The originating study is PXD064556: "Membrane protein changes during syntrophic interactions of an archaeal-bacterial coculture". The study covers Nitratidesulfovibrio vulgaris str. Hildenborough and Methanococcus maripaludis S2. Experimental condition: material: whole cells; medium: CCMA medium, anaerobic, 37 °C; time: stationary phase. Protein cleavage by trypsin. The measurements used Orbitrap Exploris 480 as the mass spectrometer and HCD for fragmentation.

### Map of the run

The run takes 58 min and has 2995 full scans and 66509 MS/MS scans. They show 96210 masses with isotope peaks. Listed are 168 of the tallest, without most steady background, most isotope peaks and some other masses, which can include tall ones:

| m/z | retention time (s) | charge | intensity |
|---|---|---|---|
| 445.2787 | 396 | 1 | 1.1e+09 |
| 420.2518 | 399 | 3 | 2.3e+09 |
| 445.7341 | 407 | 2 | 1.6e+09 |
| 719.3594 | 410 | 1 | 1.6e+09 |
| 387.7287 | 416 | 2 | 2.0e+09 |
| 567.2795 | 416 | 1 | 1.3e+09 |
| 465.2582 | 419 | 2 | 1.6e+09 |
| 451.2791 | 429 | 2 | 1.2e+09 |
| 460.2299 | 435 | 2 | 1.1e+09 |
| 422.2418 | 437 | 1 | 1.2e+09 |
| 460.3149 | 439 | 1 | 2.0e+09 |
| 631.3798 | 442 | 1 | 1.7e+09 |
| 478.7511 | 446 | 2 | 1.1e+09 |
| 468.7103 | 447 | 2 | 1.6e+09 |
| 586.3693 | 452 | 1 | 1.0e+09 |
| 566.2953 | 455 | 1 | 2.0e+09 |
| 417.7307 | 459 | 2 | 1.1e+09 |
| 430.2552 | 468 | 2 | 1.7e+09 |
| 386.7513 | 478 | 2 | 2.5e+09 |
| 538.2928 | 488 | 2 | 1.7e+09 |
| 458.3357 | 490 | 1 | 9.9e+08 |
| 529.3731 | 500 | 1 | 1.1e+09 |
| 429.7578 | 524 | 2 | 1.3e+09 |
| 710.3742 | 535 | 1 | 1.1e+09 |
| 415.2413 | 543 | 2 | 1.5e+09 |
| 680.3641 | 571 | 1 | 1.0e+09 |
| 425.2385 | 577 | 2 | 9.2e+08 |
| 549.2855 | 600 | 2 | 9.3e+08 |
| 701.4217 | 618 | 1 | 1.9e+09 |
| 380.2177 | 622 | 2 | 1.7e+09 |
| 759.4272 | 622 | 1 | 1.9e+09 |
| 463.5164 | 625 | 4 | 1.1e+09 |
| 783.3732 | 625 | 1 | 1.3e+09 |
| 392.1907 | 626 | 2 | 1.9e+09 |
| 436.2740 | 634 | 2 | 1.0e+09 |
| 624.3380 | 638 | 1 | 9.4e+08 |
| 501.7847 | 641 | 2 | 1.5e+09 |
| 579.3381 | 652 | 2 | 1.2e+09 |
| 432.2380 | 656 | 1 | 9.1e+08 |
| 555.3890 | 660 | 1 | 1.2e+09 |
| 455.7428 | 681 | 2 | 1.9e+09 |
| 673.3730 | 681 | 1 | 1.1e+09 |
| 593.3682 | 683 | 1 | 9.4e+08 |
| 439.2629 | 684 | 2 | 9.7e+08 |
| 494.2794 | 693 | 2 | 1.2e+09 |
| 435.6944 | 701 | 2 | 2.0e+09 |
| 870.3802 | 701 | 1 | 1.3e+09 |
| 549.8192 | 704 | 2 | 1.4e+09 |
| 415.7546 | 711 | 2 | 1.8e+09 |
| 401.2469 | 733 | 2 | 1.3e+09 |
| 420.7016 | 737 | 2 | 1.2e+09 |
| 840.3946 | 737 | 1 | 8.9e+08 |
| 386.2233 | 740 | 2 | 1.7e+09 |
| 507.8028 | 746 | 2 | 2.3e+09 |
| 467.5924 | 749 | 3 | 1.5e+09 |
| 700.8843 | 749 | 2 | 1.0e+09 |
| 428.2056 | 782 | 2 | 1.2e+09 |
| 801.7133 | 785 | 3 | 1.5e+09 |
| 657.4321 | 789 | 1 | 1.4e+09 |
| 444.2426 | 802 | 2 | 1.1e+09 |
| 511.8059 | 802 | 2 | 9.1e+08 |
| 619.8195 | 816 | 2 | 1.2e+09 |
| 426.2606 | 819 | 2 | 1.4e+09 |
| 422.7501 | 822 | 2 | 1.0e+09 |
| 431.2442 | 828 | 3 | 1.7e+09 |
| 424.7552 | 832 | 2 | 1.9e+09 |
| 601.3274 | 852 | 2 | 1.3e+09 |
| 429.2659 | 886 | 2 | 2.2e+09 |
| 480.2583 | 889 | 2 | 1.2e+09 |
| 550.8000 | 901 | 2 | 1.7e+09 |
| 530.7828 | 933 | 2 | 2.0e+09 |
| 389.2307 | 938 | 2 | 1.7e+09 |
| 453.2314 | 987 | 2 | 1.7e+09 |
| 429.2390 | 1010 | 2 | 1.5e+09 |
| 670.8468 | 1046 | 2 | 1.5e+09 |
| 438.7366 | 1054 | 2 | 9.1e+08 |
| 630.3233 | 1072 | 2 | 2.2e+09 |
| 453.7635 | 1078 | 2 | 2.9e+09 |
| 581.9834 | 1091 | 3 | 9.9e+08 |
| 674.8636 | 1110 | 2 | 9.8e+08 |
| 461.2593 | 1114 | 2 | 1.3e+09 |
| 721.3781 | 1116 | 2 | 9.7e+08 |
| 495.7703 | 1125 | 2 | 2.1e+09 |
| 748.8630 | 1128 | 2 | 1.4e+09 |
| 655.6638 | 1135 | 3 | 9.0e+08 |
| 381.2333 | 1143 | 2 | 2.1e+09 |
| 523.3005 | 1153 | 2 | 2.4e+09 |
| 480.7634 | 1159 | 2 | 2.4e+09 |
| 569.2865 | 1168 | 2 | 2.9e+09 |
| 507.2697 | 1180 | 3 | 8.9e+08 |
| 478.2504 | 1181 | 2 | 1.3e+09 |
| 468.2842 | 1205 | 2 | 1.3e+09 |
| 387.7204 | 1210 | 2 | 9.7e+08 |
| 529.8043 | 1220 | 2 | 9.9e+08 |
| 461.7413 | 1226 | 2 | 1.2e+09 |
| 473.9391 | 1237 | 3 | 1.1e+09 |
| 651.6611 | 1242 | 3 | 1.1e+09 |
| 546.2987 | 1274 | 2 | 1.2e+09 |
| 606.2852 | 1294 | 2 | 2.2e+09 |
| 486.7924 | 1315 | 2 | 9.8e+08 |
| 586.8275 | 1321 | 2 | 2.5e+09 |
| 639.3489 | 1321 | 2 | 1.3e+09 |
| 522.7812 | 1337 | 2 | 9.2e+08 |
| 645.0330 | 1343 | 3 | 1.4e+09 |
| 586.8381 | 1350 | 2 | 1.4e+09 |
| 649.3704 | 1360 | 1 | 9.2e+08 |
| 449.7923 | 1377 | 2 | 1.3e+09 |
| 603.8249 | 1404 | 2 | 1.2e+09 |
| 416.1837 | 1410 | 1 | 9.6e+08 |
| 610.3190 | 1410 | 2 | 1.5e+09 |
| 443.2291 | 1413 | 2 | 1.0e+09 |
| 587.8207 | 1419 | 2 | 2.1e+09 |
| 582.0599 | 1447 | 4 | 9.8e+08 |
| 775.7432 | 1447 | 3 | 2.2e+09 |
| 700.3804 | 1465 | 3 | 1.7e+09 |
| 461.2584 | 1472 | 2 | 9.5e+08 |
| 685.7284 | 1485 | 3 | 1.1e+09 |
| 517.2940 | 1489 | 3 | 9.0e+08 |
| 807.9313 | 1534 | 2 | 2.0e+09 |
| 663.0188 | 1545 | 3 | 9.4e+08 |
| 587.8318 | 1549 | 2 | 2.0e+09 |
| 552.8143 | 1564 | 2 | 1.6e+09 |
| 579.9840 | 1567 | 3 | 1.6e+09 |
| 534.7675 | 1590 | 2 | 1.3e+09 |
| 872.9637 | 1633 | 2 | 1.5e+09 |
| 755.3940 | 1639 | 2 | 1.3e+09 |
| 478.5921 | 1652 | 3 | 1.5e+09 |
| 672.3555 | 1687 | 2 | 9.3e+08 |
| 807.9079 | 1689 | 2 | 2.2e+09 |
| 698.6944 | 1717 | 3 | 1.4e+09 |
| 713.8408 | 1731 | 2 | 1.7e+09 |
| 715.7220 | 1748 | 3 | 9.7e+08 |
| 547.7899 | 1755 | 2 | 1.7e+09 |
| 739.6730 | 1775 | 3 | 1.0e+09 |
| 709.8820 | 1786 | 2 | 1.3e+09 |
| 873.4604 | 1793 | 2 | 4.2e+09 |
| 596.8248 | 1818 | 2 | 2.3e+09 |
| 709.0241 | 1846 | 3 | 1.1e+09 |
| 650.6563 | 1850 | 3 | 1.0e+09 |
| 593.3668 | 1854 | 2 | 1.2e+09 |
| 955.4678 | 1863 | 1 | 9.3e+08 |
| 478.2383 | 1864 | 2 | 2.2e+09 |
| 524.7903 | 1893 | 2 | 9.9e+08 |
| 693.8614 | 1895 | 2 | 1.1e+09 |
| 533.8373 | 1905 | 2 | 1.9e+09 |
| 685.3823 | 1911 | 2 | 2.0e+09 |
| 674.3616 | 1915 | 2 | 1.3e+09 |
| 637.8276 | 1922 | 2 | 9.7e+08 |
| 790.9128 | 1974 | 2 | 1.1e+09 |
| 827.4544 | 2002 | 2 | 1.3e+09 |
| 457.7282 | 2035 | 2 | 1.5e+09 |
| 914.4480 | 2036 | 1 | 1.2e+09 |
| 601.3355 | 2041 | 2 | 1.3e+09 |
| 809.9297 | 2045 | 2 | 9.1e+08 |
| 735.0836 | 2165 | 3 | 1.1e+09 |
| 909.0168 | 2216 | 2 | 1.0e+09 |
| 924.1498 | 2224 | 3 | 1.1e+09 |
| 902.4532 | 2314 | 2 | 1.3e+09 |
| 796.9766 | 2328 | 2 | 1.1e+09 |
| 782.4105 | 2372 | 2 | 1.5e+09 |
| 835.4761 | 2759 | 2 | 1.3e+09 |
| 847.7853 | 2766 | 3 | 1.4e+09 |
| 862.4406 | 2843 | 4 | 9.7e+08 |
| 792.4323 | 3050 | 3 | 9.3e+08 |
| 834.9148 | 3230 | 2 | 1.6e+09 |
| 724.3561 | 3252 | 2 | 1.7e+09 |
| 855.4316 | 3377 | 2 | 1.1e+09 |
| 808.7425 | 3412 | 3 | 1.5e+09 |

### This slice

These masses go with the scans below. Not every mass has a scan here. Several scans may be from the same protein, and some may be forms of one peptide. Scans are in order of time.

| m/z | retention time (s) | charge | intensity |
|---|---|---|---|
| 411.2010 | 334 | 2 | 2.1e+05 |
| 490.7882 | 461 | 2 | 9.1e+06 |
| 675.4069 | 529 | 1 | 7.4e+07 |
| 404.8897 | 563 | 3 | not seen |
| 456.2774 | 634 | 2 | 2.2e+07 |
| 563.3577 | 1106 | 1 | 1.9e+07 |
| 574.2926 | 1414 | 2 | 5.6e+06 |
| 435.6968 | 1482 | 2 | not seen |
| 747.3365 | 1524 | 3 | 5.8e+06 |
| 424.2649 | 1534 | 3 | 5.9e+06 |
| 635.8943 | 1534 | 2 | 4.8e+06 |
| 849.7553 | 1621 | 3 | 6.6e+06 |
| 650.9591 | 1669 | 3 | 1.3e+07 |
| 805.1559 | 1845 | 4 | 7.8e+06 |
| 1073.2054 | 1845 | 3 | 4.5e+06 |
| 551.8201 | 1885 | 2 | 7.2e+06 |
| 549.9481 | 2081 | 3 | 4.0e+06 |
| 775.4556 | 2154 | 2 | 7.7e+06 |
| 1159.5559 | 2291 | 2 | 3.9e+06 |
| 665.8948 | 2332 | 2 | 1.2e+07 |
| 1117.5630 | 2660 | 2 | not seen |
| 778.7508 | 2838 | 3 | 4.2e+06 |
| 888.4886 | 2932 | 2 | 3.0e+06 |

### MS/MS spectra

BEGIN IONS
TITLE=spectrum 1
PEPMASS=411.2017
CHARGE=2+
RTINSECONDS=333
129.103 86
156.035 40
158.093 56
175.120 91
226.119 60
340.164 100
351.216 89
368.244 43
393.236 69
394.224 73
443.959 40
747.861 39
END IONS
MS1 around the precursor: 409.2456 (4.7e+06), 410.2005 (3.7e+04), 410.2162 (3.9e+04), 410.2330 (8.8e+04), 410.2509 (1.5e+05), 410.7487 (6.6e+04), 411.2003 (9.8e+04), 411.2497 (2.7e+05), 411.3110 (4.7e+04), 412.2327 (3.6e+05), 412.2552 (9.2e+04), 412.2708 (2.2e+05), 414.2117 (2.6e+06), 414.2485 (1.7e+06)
Peak annotations: 158.093 [y1-NH3] | 175.120 [y1]
Match: KGMTGDGR (prob. 25%)

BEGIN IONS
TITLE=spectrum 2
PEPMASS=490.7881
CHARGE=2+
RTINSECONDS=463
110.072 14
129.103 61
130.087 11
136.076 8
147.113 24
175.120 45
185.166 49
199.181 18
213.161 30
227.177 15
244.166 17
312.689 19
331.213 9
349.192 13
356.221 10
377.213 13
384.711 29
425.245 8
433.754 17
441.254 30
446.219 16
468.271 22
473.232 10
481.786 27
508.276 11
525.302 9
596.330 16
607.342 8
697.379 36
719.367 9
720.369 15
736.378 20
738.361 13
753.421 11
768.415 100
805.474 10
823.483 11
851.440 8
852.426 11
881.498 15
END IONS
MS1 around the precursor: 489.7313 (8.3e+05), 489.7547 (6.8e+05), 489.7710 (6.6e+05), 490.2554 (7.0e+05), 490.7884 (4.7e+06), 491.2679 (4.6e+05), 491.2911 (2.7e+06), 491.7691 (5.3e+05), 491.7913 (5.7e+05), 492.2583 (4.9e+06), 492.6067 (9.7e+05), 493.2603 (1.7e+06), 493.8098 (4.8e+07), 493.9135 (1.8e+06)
Peak annotations: 110.072 [imm. H] | 175.120 [y1] | 185.166 [a2] | 213.161 [b2] | 331.213 [y3] | 349.192 [y6²⁺] | 384.711 [y7²⁺] | 441.254 [y8²⁺] | 468.271 [y4] | 481.786 [parent-H2O²⁺] | 596.330 [y5] | 697.379 [y6] | 768.415 [y7] | 881.498 [y8]
Match: VLATQHGVR (prob. 99%)

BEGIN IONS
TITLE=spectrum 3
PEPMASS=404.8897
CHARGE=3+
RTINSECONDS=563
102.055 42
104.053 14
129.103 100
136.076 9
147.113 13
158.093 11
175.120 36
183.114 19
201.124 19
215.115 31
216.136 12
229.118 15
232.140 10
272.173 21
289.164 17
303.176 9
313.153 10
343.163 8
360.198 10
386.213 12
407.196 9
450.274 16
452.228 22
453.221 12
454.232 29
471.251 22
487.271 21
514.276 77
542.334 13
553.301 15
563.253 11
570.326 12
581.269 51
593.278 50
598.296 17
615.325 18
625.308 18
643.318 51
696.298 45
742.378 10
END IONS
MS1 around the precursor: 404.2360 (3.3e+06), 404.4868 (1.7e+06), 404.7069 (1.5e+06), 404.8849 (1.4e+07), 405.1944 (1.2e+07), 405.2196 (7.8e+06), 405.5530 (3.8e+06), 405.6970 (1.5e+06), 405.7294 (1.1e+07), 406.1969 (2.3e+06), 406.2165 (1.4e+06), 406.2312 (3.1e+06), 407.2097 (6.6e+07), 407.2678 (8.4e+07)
Peak annotations: 104.053 [imm. M] | 158.093 [y1-NH3] | 175.120 [y1] | 272.173 [y2] | 386.213 [y3] | 450.274 [b4-NH3] | 471.251 [b8²⁺] | 487.271 [y4] | 598.296 [y5-NH3] | 615.325 [y5]
Match: QKPLMQTNPR (prob. 99%)

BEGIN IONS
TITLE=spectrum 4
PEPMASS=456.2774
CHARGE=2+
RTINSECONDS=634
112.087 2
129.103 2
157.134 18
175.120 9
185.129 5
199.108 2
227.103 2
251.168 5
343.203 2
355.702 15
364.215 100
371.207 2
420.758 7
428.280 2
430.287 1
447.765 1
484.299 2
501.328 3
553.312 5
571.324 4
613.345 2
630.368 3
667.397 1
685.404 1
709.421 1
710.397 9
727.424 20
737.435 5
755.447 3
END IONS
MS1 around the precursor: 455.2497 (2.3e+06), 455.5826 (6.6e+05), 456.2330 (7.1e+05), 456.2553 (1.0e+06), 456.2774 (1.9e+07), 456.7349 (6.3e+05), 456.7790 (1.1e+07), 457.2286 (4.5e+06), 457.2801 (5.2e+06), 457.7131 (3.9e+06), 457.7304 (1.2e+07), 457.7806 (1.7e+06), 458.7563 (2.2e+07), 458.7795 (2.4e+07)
Peak annotations: 112.087 [imm. R-NH3] | 157.134 [a2] | 175.120 [y1] | 185.129 [b2] | 199.108 [internal PE-CO] | 227.103 [internal PE] | 251.168 [y4²⁺] | 355.702 [y6-NH3²⁺] | 364.215 [y6²⁺] | 420.758 [y7²⁺] | 430.287 [y3] | 447.765 [parent-NH3²⁺] | 484.299 [y4-NH3] | 501.328 [y4] | 553.312 [internal PEAVR] | 613.345 [y5-NH3] | 630.368 [y5] | 710.397 [y6-NH3] | 727.424 [y6] | 737.435 [b7]
Match: ALPEAVRR (prob. 99%)

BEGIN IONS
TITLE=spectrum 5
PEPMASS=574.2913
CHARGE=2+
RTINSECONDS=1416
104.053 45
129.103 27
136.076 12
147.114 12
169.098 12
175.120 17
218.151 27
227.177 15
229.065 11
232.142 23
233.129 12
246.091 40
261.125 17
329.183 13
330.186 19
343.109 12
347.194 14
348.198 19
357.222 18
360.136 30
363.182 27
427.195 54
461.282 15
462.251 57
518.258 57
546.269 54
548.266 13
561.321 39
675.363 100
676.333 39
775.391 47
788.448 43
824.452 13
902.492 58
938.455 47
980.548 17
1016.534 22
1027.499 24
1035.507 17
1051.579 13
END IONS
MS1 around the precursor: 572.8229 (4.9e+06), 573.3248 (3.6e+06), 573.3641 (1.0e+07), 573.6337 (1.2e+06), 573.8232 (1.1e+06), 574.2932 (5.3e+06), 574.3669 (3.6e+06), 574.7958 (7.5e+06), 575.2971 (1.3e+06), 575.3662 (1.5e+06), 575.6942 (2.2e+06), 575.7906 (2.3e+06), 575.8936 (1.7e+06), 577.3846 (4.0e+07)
Peak annotations: 104.053 [imm. M] | 175.120 [y1] | 229.065 [b2-NH3] | 232.142 [y2] | 246.091 [b2] | 330.186 [internal VVM] | 343.109 [b3-NH3] | 360.136 [b3] | 363.182 [y3] | 462.251 [y4] | 561.321 [y5] | 675.363 [y6] | 788.448 [y7] | 902.492 [y8] | 1016.534 [y9]
Match: MNNLNVVMGR (prob. 99%)

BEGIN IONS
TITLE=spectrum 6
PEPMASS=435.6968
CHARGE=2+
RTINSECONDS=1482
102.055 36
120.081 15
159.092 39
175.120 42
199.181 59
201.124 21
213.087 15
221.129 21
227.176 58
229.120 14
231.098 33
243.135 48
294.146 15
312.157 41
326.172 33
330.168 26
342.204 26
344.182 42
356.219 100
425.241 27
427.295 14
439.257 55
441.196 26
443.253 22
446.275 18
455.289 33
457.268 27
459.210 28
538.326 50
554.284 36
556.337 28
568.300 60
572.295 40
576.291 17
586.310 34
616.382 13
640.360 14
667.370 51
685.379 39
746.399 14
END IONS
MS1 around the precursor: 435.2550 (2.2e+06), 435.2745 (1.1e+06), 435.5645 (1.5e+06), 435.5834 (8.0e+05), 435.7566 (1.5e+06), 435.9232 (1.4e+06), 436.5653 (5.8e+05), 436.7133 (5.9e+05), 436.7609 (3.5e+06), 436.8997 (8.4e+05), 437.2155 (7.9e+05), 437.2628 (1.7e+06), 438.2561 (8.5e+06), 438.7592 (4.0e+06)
Peak annotations: no assignments
Match: no confident match

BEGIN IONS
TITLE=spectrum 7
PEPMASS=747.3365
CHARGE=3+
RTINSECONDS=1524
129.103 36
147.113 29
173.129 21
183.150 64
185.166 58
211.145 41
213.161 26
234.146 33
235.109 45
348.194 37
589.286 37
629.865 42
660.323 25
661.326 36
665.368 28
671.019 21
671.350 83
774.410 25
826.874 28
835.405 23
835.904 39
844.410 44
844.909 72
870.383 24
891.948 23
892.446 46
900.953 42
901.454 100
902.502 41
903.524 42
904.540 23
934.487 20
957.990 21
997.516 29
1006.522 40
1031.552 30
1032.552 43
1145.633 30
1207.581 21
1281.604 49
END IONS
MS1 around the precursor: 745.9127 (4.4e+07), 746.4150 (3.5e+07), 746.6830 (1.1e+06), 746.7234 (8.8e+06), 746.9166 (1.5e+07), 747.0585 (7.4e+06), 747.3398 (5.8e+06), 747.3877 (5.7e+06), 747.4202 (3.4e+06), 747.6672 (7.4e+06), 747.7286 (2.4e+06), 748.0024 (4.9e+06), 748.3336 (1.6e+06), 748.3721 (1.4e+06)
Peak annotations: no assignments
Match: unidentified

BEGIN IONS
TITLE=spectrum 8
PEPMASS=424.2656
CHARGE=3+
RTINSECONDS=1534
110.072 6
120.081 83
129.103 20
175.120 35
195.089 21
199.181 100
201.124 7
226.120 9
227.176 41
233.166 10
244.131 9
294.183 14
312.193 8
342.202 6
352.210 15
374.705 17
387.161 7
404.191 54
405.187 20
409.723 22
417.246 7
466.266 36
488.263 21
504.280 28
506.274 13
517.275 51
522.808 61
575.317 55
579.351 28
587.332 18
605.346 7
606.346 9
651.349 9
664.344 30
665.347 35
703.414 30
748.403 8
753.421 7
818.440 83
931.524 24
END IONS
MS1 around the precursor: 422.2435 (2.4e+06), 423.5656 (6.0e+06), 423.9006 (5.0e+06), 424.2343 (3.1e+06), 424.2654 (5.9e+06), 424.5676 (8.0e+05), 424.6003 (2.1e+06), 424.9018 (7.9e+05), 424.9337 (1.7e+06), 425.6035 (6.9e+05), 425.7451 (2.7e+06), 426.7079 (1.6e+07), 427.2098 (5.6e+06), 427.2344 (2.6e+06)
Peak annotations: 175.120 [y1] | 199.181 [a2] | 201.124 [internal SL] | 227.176 [b2] | 244.131 [y4-NH3²⁺] | 342.202 [internal LID] | 352.210 [y6²⁺] | 409.723 [y7²⁺] | 417.246 [y3] | 466.266 [y8²⁺] | 504.280 [y4] | 522.808 [y9²⁺] | 575.317 [y5] | 579.351 [y10²⁺] | 703.414 [y6] | 818.440 [y7] | 931.524 [y8]
Match: ILLIDKASLER (prob. 99%)
Probably co-isolated: GHPLTVFLNDR (3+, m/z 423.57): 195.089 [b2] | 404.191 [y3] | 506.274 [b5] | 517.275 [y4] | 605.346 [b6] | 664.344 [y5]

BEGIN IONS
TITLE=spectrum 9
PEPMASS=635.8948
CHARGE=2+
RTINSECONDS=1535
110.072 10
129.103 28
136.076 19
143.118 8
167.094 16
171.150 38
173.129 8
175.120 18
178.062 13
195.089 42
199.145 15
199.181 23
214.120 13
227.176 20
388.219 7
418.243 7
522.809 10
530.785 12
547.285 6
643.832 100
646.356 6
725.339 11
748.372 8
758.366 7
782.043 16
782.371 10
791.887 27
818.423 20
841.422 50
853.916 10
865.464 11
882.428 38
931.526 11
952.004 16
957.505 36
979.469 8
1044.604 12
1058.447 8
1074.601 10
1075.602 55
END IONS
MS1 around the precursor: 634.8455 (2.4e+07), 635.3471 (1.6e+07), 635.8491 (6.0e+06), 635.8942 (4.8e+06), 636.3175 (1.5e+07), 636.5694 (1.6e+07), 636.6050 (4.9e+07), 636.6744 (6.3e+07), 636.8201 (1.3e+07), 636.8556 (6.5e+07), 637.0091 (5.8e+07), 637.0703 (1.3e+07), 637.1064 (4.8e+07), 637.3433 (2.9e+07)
The same neutral mass as scan 8, in a different charge state and at about the same time. Recurring here: that scan's b2, y1, y8 and y9²⁺.
Peak annotations: 175.120 [y1] | 199.181 [a2] | 227.176 [b2] | 522.809 [y9²⁺] | 931.526 [y8] | 1044.604 [y9]
Match: ILLIDKASLER (prob. 90%)
Probably co-isolated: VNVSIKPSALYSQAKPVDVEGSVR (4+, m/z 636.60): 214.120 [b2] | 418.243 [y4] | 547.285 [y5] | 646.356 [y6] | 957.505 [y9]

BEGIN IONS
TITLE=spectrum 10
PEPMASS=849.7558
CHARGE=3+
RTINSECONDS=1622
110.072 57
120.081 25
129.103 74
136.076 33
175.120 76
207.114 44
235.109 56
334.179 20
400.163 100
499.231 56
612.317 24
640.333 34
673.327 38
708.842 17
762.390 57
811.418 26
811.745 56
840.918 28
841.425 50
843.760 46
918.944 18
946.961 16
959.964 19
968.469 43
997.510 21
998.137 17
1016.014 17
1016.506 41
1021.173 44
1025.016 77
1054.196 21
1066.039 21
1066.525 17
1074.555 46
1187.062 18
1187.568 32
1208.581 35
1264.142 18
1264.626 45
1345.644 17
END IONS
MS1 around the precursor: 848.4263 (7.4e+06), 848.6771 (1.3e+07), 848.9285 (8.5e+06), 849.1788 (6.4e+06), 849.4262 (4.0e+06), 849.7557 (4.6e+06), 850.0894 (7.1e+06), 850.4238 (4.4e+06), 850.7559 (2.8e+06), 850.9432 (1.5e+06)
Peak annotations: 110.072 [imm. H] | 120.081 [imm. F] | 136.076 [imm. Y] | 175.120 [y1] | 235.109 [a2] | 400.163 [b3] | 499.231 [b4] | 612.317 [b5] | 640.333 [y10²⁺] | 762.390 [y19³⁺] | 843.760 [parent-H2O³⁺] | 918.944 [y15²⁺] | 959.964 [y16-NH3²⁺] | 968.469 [y16²⁺] | 1016.014 [y17-H2O²⁺] | 1016.506 [y17-NH3²⁺] | 1025.016 [y17²⁺] | 1066.039 [y18-NH3²⁺] | 1074.555 [y18²⁺] | 1187.062 [b20²⁺] | 1187.568 [b20²⁺ isotope]
Match: DFHVIVNQAEDRAEEQTAYRR (prob. 90%)

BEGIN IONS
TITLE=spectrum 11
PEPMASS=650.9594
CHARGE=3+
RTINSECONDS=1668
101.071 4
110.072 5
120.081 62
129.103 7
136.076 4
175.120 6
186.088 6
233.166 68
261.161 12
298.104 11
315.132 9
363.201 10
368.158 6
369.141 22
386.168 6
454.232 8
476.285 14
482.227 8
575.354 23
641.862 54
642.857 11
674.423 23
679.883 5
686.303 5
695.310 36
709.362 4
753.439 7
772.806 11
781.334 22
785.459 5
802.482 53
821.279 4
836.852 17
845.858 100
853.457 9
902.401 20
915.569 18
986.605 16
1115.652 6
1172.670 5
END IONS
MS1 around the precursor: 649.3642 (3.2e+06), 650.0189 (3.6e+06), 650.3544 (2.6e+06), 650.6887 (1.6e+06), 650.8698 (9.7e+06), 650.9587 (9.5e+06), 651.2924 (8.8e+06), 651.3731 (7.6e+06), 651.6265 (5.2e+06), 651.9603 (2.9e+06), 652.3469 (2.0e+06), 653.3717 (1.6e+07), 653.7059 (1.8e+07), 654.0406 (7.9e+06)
Peak annotations: no assignments
Match: unidentified
Some peaks fit a peptide that may have been co-isolated: QGEAIQVVLSTR (2+, m/z 650.87): 175.120 [y1] | 186.088 [b2] | 315.132 [b3] | 363.201 [y3] | 386.168 [b4] | 476.285 [y4] | 575.354 [y5] | 674.423 [y6] | 802.482 [y7] | 915.569 [y8] | 986.605 [y9] | 1172.670 [y11]

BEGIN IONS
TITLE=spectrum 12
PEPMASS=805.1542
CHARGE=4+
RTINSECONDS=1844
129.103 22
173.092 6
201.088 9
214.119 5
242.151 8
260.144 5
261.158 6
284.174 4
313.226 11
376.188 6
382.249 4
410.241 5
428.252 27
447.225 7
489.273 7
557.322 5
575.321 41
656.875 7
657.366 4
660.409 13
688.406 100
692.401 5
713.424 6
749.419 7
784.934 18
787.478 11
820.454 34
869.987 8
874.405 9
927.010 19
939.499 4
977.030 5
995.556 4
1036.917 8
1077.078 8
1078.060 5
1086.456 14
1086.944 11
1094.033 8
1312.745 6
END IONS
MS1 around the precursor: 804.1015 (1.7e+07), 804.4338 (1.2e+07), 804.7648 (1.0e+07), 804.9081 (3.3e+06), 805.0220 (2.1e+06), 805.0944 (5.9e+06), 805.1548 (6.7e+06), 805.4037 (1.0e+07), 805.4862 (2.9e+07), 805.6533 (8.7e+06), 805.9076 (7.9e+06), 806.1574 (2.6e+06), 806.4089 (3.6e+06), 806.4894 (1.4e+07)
Peak annotations: 129.103 [y1-H2O] | 173.092 [a2] | 201.088 [b2] | 242.151 [internal VAA] | 284.174 [y2] | 656.875 [y11²⁺] | 692.401 [y12²⁺] | 749.419 [y13²⁺] | 784.934 [y14²⁺] | 820.454 [y15²⁺] | 869.987 [y16²⁺] | 927.010 [y17²⁺] | 1312.745 [y11]
Match: AETEEMSNTTATVNVAANAPFSVDRLTLHK (prob. 90%)

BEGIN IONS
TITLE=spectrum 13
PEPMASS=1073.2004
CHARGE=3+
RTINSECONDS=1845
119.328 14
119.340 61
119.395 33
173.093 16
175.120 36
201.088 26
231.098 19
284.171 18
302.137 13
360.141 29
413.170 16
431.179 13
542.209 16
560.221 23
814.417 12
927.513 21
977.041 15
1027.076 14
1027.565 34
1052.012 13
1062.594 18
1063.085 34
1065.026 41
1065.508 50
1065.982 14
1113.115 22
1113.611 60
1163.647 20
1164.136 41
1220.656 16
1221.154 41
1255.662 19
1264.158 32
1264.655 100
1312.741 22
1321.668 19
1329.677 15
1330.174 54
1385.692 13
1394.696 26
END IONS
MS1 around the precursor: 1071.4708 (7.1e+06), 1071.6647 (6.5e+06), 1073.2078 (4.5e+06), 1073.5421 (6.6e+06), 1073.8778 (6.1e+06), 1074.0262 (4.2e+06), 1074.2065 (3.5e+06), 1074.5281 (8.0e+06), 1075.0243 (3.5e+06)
The same neutral mass as scan 12, in a different charge state and at about the same time. Recurring here: scan 12's b2, y2 and y11.
Peak annotations: 173.093 [a2] | 201.088 [b2] | 284.171 [y2] | 302.137 [b3] | 360.141 [internal ETE] | 413.170 [b4-H2O] | 431.179 [b4] | 542.209 [b5-H2O] | 560.221 [b5] | 1027.076 [y19²⁺] | 1062.594 [y20²⁺] | 1113.115 [y21²⁺] | 1163.647 [y22²⁺] | 1220.656 [y23²⁺] | 1221.154 [y23²⁺ isotope] | 1255.662 [y24-NH3²⁺] | 1264.158 [y24²⁺] | 1312.741 [y11] | 1329.677 [y25²⁺] | 1385.692 [y26-NH3²⁺]
Match: AETEEMSNTTATVNVAANAPFSVDRLTLHK (prob. 90%)

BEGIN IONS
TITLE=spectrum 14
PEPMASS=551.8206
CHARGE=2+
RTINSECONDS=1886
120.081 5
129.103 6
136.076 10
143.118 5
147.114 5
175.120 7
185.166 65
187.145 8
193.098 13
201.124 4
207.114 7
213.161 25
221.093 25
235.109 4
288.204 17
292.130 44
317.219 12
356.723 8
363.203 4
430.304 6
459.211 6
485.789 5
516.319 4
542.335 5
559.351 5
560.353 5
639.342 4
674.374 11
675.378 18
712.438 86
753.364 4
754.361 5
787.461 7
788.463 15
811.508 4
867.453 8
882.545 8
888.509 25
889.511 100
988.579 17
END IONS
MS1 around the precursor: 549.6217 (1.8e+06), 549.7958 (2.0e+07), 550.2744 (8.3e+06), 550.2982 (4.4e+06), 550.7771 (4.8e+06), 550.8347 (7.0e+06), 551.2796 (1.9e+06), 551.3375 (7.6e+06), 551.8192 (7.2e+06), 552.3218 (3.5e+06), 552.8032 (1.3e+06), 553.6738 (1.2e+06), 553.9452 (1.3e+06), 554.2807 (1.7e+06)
Peak annotations: 136.076 [imm. Y] | 175.120 [y1] | 193.098 [a2] | 221.093 [b2] | 288.204 [y2] | 292.130 [b3] | 356.723 [y6²⁺] | 516.319 [y4] | 712.438 [y6] | 811.508 [y7] | 882.545 [y8]
Match: GYAVPVIDLR (prob. 99%)
Probably co-isolated: IVTLDEIGLK (2+, m/z 550.84): 147.114 [y1] | 213.161 [b2] | 317.219 [y3] | 430.304 [y4] | 559.351 [y5] | 674.374 [y6] | 787.461 [y7] | 888.509 [y8]

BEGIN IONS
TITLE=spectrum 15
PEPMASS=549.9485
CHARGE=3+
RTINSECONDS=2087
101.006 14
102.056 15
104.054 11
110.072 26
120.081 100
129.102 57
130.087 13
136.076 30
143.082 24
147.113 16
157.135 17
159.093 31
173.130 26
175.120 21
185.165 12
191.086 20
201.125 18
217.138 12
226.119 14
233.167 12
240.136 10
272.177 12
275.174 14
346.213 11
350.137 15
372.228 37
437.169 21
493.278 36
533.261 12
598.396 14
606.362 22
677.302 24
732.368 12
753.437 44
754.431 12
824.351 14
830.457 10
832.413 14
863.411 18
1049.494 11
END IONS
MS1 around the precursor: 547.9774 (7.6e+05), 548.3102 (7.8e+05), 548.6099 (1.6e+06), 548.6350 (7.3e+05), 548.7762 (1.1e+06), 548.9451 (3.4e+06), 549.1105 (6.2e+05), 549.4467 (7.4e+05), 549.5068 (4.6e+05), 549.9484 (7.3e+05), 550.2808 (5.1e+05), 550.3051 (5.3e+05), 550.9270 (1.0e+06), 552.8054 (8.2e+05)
Peak annotations: 104.054 [imm. M] | 120.081 [imm. F] | 129.102 [y1-H2O] | 130.087 [y1-NH3] | 147.113 [y1] | 191.086 [a2] | 275.174 [y2] | 346.213 [y3] | 493.278 [y4] | 606.362 [y5] | 677.302 [b6] | 753.437 [y6] | 824.351 [b7]
Match: SMDKTNFAFLFAQK (prob. 99%)

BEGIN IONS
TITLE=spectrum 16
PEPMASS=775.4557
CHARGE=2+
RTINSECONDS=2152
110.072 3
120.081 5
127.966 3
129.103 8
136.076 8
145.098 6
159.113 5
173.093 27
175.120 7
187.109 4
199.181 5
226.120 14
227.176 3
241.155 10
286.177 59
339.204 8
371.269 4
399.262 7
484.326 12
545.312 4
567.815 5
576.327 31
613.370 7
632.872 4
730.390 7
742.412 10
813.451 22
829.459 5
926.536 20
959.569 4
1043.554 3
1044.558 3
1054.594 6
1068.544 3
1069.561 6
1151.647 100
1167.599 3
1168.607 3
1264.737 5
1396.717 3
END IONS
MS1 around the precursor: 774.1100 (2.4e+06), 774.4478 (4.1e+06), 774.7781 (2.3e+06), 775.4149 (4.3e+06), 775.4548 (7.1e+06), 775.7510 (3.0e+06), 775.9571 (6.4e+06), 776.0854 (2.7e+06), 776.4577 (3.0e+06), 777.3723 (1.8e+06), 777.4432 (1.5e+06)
Peak annotations: 145.098 [a2] | 173.093 [b2] | 175.120 [y1] | 199.181 [internal LL-CO] | 226.120 [internal PQ] | 227.176 [internal LL] | 286.177 [b3] | 339.204 [internal LPQ] | 371.269 [a4] | 399.262 [b4] | 484.326 [y4] | 567.815 [y10-NH3²⁺] | 576.327 [y10²⁺] | 613.370 [y5] | 632.872 [y11²⁺] | 742.412 [y6] | 813.451 [y7] | 926.536 [y8] | 1054.594 [y9] | 1151.647 [y10] | 1264.737 [y11]
Match: TALLPQLAEEPVLR (prob. 99%)
Probably co-isolated: SVLADDRPDVVIDVVNAGALER (3+, m/z 775.09): 187.109 [b2] | 730.390 [y7] | 829.459 [y8] | 1043.554 [y10] | 1068.544 [b10] | 1167.599 [b11]

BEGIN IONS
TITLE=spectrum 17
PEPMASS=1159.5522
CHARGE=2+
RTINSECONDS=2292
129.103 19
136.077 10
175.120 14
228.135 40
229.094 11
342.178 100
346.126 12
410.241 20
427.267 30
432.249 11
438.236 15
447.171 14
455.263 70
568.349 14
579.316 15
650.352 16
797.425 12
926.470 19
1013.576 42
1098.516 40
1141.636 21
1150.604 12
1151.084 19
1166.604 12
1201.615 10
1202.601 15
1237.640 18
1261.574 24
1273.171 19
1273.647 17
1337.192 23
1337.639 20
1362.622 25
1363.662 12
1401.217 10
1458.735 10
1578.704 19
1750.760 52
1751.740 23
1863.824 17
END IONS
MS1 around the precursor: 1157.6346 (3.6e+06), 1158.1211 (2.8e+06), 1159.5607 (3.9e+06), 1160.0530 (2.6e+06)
Peak annotations: 129.103 [y1-H2O] | 136.077 [imm. Y] | 228.135 [b2] | 229.094 [internal NN] | 342.178 [b3] | 427.267 [a4] | 432.249 [y4] | 438.236 [b4-NH3] | 455.263 [b4] | 568.349 [b5] | 579.316 [y5] | 650.352 [y6] | 797.425 [y7] | 926.470 [y8] | 1098.516 [y10] | 1261.574 [y11] | 1362.622 [y12] | 1578.704 [y14] | 1750.760 [y16] | 1863.824 [y17]
Match: INNLIGDSETYGDEFAFEGVK (prob. 99%)

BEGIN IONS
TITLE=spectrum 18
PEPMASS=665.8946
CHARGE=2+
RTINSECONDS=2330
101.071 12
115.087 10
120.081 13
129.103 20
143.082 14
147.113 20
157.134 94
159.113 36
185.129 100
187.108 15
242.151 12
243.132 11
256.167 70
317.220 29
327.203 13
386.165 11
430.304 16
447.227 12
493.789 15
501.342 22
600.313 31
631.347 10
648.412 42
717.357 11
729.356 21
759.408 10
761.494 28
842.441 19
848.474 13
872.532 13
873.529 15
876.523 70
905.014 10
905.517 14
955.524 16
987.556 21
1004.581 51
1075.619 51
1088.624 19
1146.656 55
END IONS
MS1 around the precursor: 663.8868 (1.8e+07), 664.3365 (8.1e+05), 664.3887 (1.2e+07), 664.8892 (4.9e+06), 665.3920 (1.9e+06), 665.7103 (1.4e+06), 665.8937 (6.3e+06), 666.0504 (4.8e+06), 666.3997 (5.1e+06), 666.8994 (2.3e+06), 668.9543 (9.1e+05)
Peak annotations: 101.071 [imm. Q] | 115.087 [internal AA-CO] | 120.081 [imm. F] | 129.103 [y1-H2O] | 143.082 [internal AA] | 147.113 [y1] | 157.134 [a2] | 185.129 [b2] | 256.167 [b3] | 317.220 [y3] | 327.203 [b4] | 430.304 [y4] | 447.227 [internal DIFA] | 493.789 [y9-H2O²⁺] | 501.342 [y5] | 648.412 [y6] | 761.494 [y7] | 876.523 [y8] | 987.556 [y9-NH3] | 1004.581 [y9] | 1075.619 [y10] | 1146.656 [y11]
Match: ALAAQDIFAIAVK (prob. 99%)

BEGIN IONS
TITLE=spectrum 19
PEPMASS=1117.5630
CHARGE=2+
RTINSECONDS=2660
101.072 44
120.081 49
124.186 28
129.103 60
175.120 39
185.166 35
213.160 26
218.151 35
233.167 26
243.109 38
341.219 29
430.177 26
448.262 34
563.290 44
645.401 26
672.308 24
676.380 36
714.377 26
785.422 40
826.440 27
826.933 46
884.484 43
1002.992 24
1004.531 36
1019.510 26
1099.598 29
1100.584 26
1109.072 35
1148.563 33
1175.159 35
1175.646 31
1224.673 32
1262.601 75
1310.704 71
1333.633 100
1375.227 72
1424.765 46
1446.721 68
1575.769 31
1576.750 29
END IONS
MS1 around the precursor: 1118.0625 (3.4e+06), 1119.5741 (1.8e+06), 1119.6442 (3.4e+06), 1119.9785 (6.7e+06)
Peak annotations: 101.072 [imm. Q] | 120.081 [imm. F] | 129.103 [y1-H2O] | 185.166 [a2] | 213.160 [b2] | 218.151 [y2] | 341.219 [b3] | 448.262 [y4] | 563.290 [y5] | 676.380 [y6] | 1019.510 [y9] | 1148.563 [y10] | 1262.601 [y11] | 1333.633 [y12] | 1446.721 [y13] | 1575.769 [y14]
Match: LVQNGFELANEDDILDMVAK (prob. 99%)

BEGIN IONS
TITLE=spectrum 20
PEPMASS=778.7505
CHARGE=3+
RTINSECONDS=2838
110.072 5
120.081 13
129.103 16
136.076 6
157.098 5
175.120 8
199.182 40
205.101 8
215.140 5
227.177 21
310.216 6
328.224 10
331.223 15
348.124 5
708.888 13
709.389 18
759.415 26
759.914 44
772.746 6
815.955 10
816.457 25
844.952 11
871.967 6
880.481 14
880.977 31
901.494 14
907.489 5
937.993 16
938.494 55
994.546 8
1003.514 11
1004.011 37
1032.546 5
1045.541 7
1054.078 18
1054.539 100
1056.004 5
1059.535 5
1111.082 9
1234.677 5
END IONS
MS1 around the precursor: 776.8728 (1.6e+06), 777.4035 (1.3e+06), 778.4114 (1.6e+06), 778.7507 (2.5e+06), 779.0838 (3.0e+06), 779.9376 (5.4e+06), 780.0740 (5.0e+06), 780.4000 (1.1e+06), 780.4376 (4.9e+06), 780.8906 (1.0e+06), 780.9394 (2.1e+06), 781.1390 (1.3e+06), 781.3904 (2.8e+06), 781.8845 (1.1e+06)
Peak annotations: 175.120 [y1] | 199.182 [a2] | 227.177 [b2] | 310.216 [b3-H2O] | 328.224 [b3] | 331.223 [y2] | 348.124 [internal TMD] | 708.888 [y13²⁺] | 709.389 [y13²⁺ isotope] | 759.415 [y14²⁺] | 759.914 [y14²⁺ isotope] | 772.746 [parent-NH3³⁺] | 815.955 [y15²⁺] | 816.457 [y15²⁺ isotope] | 871.967 [y16-NH3²⁺] | 880.481 [y16²⁺] | 880.977 [y16²⁺ isotope] | 937.993 [y17²⁺] | 938.494 [y17²⁺ isotope] | 1003.514 [y18²⁺] | 1004.011 [y18²⁺ isotope]
Match: LLTMDEITGMALSTPSLLDRR via the M+1 peak (prob. 90%)

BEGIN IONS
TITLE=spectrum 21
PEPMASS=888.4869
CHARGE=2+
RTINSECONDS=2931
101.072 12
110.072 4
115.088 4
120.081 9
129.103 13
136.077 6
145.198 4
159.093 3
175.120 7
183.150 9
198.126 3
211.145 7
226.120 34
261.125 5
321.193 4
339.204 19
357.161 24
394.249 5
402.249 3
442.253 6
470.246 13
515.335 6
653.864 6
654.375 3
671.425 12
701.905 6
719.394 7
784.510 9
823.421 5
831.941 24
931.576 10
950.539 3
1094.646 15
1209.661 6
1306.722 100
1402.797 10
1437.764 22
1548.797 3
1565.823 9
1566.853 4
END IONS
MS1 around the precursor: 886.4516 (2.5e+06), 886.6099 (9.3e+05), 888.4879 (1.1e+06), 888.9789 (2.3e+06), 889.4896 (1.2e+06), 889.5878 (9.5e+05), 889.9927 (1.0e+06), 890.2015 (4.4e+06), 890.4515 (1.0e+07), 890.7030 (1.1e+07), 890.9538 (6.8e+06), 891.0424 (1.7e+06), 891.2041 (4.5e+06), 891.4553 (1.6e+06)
Peak annotations: 101.072 [imm. Q] | 120.081 [imm. F] | 136.077 [imm. Y] | 175.120 [y1] | 183.150 [a2] | 198.126 [internal PQ-CO] | 211.145 [b2] | 226.120 [internal PQ] | 321.193 [b3-H2O] | 339.204 [b3] | 357.161 [internal PQM] | 402.249 [y3] | 442.253 [a4] | 470.246 [b4] | 515.335 [y4] | 653.864 [y11²⁺] | 671.425 [y6] | 784.510 [y7] | 823.421 [y14-NH3²⁺] | 831.941 [y14²⁺] | 931.576 [y8] | 1094.646 [y9] | 1209.661 [y10] | 1306.722 [y11] | 1437.764 [y12] | 1548.797 [y13-NH3] | 1565.823 [y13]
Match: IPQMPDYFLGVINLR (prob. 99%)

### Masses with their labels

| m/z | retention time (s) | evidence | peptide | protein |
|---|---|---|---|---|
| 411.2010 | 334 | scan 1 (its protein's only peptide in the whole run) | KGMTGDGR (only a guess) | Uncharacterized protein (Q728I0), if the peptide is right (rests on one peptide) |
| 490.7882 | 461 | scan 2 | VLATQHGVR | Flagellar synthesis regulator FleN, putative (Q72AX7) |
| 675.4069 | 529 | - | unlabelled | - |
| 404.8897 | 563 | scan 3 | QKPLMQTNPR | Flagellar synthesis regulator FleN, putative (Q72AX7) |
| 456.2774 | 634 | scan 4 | ALPEAVRR | Flagellar synthesis regulator FleN, putative (Q72AX7) |
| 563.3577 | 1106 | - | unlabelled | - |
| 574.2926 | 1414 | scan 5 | MNNLNVVMGR | Conserved hypothetical archaeal protein (Q6LX32) |
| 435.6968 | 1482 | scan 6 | unlabelled | - |
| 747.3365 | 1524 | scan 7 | unlabelled | - |
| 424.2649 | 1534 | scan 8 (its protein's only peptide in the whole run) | ILLIDKASLER | aprA (rests on one peptide) |
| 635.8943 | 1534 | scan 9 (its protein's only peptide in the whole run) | ILLIDKASLER | aprA (rests on one peptide) |
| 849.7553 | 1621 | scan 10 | DFHVIVNQAEDRAEEQTAYRR | Flagellar synthesis regulator FleN, putative (Q72AX7) |
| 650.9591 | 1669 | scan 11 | unlabelled | - |
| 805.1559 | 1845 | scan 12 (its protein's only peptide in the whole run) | AETEEMSNTTATVNVAANAPFSVDRLTLHK | Uncharacterized protein (Q72DP9) (rests on one peptide) |
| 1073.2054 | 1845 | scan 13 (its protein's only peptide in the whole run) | AETEEMSNTTATVNVAANAPFSVDRLTLHK | Uncharacterized protein (Q72DP9) (rests on one peptide) |
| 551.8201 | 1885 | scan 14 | GYAVPVIDLR | cheW-3 |
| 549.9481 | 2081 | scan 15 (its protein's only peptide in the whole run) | SMDKTNFAFLFAQK | trpD (rests on one peptide) |
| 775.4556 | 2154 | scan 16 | TALLPQLAEEPVLR | Flagellar synthesis regulator FleN, putative (Q72AX7) |
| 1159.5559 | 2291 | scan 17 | INNLIGDSETYGDEFAFEGVK | Conserved hypothetical archaeal protein (Q6LX32) |
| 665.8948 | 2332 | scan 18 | ALAAQDIFAIAVK | Flagellar synthesis regulator FleN, putative (Q72AX7) |
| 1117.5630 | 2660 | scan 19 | LVQNGFELANEDDILDMVAK | Conserved hypothetical archaeal protein (Q6LX32) |
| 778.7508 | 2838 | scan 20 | LLTMDEITGMALSTPSLLDRR via the M+1 peak | cheW-3 |
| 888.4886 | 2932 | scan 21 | IPQMPDYFLGVINLR | cheW-3 |

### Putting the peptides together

- Scans 2, 3, 4, 10, 16 and 18: 6 peptides of Flagellar synthesis regulator FleN, putative (DVU_1863, Q72AX7, Nitratidesulfovibrio vulgaris). These scans cover residues 163-192, 216-246 and 252-265 of its 272 residues.
- Scans 5, 17 and 19: 3 peptides of Conserved hypothetical archaeal protein (MMP1521, Q6LX32, Methanococcus maripaludis). These scans cover residues 4-13 and 59-99 of its 142 residues.
- Scans 14, 20 and 21: 3 peptides of Chemotaxis protein CheW (cheW-3, Q72AN1, Nitratidesulfovibrio vulgaris). These scans cover residues 41-65 and 147-167 of its 167 residues.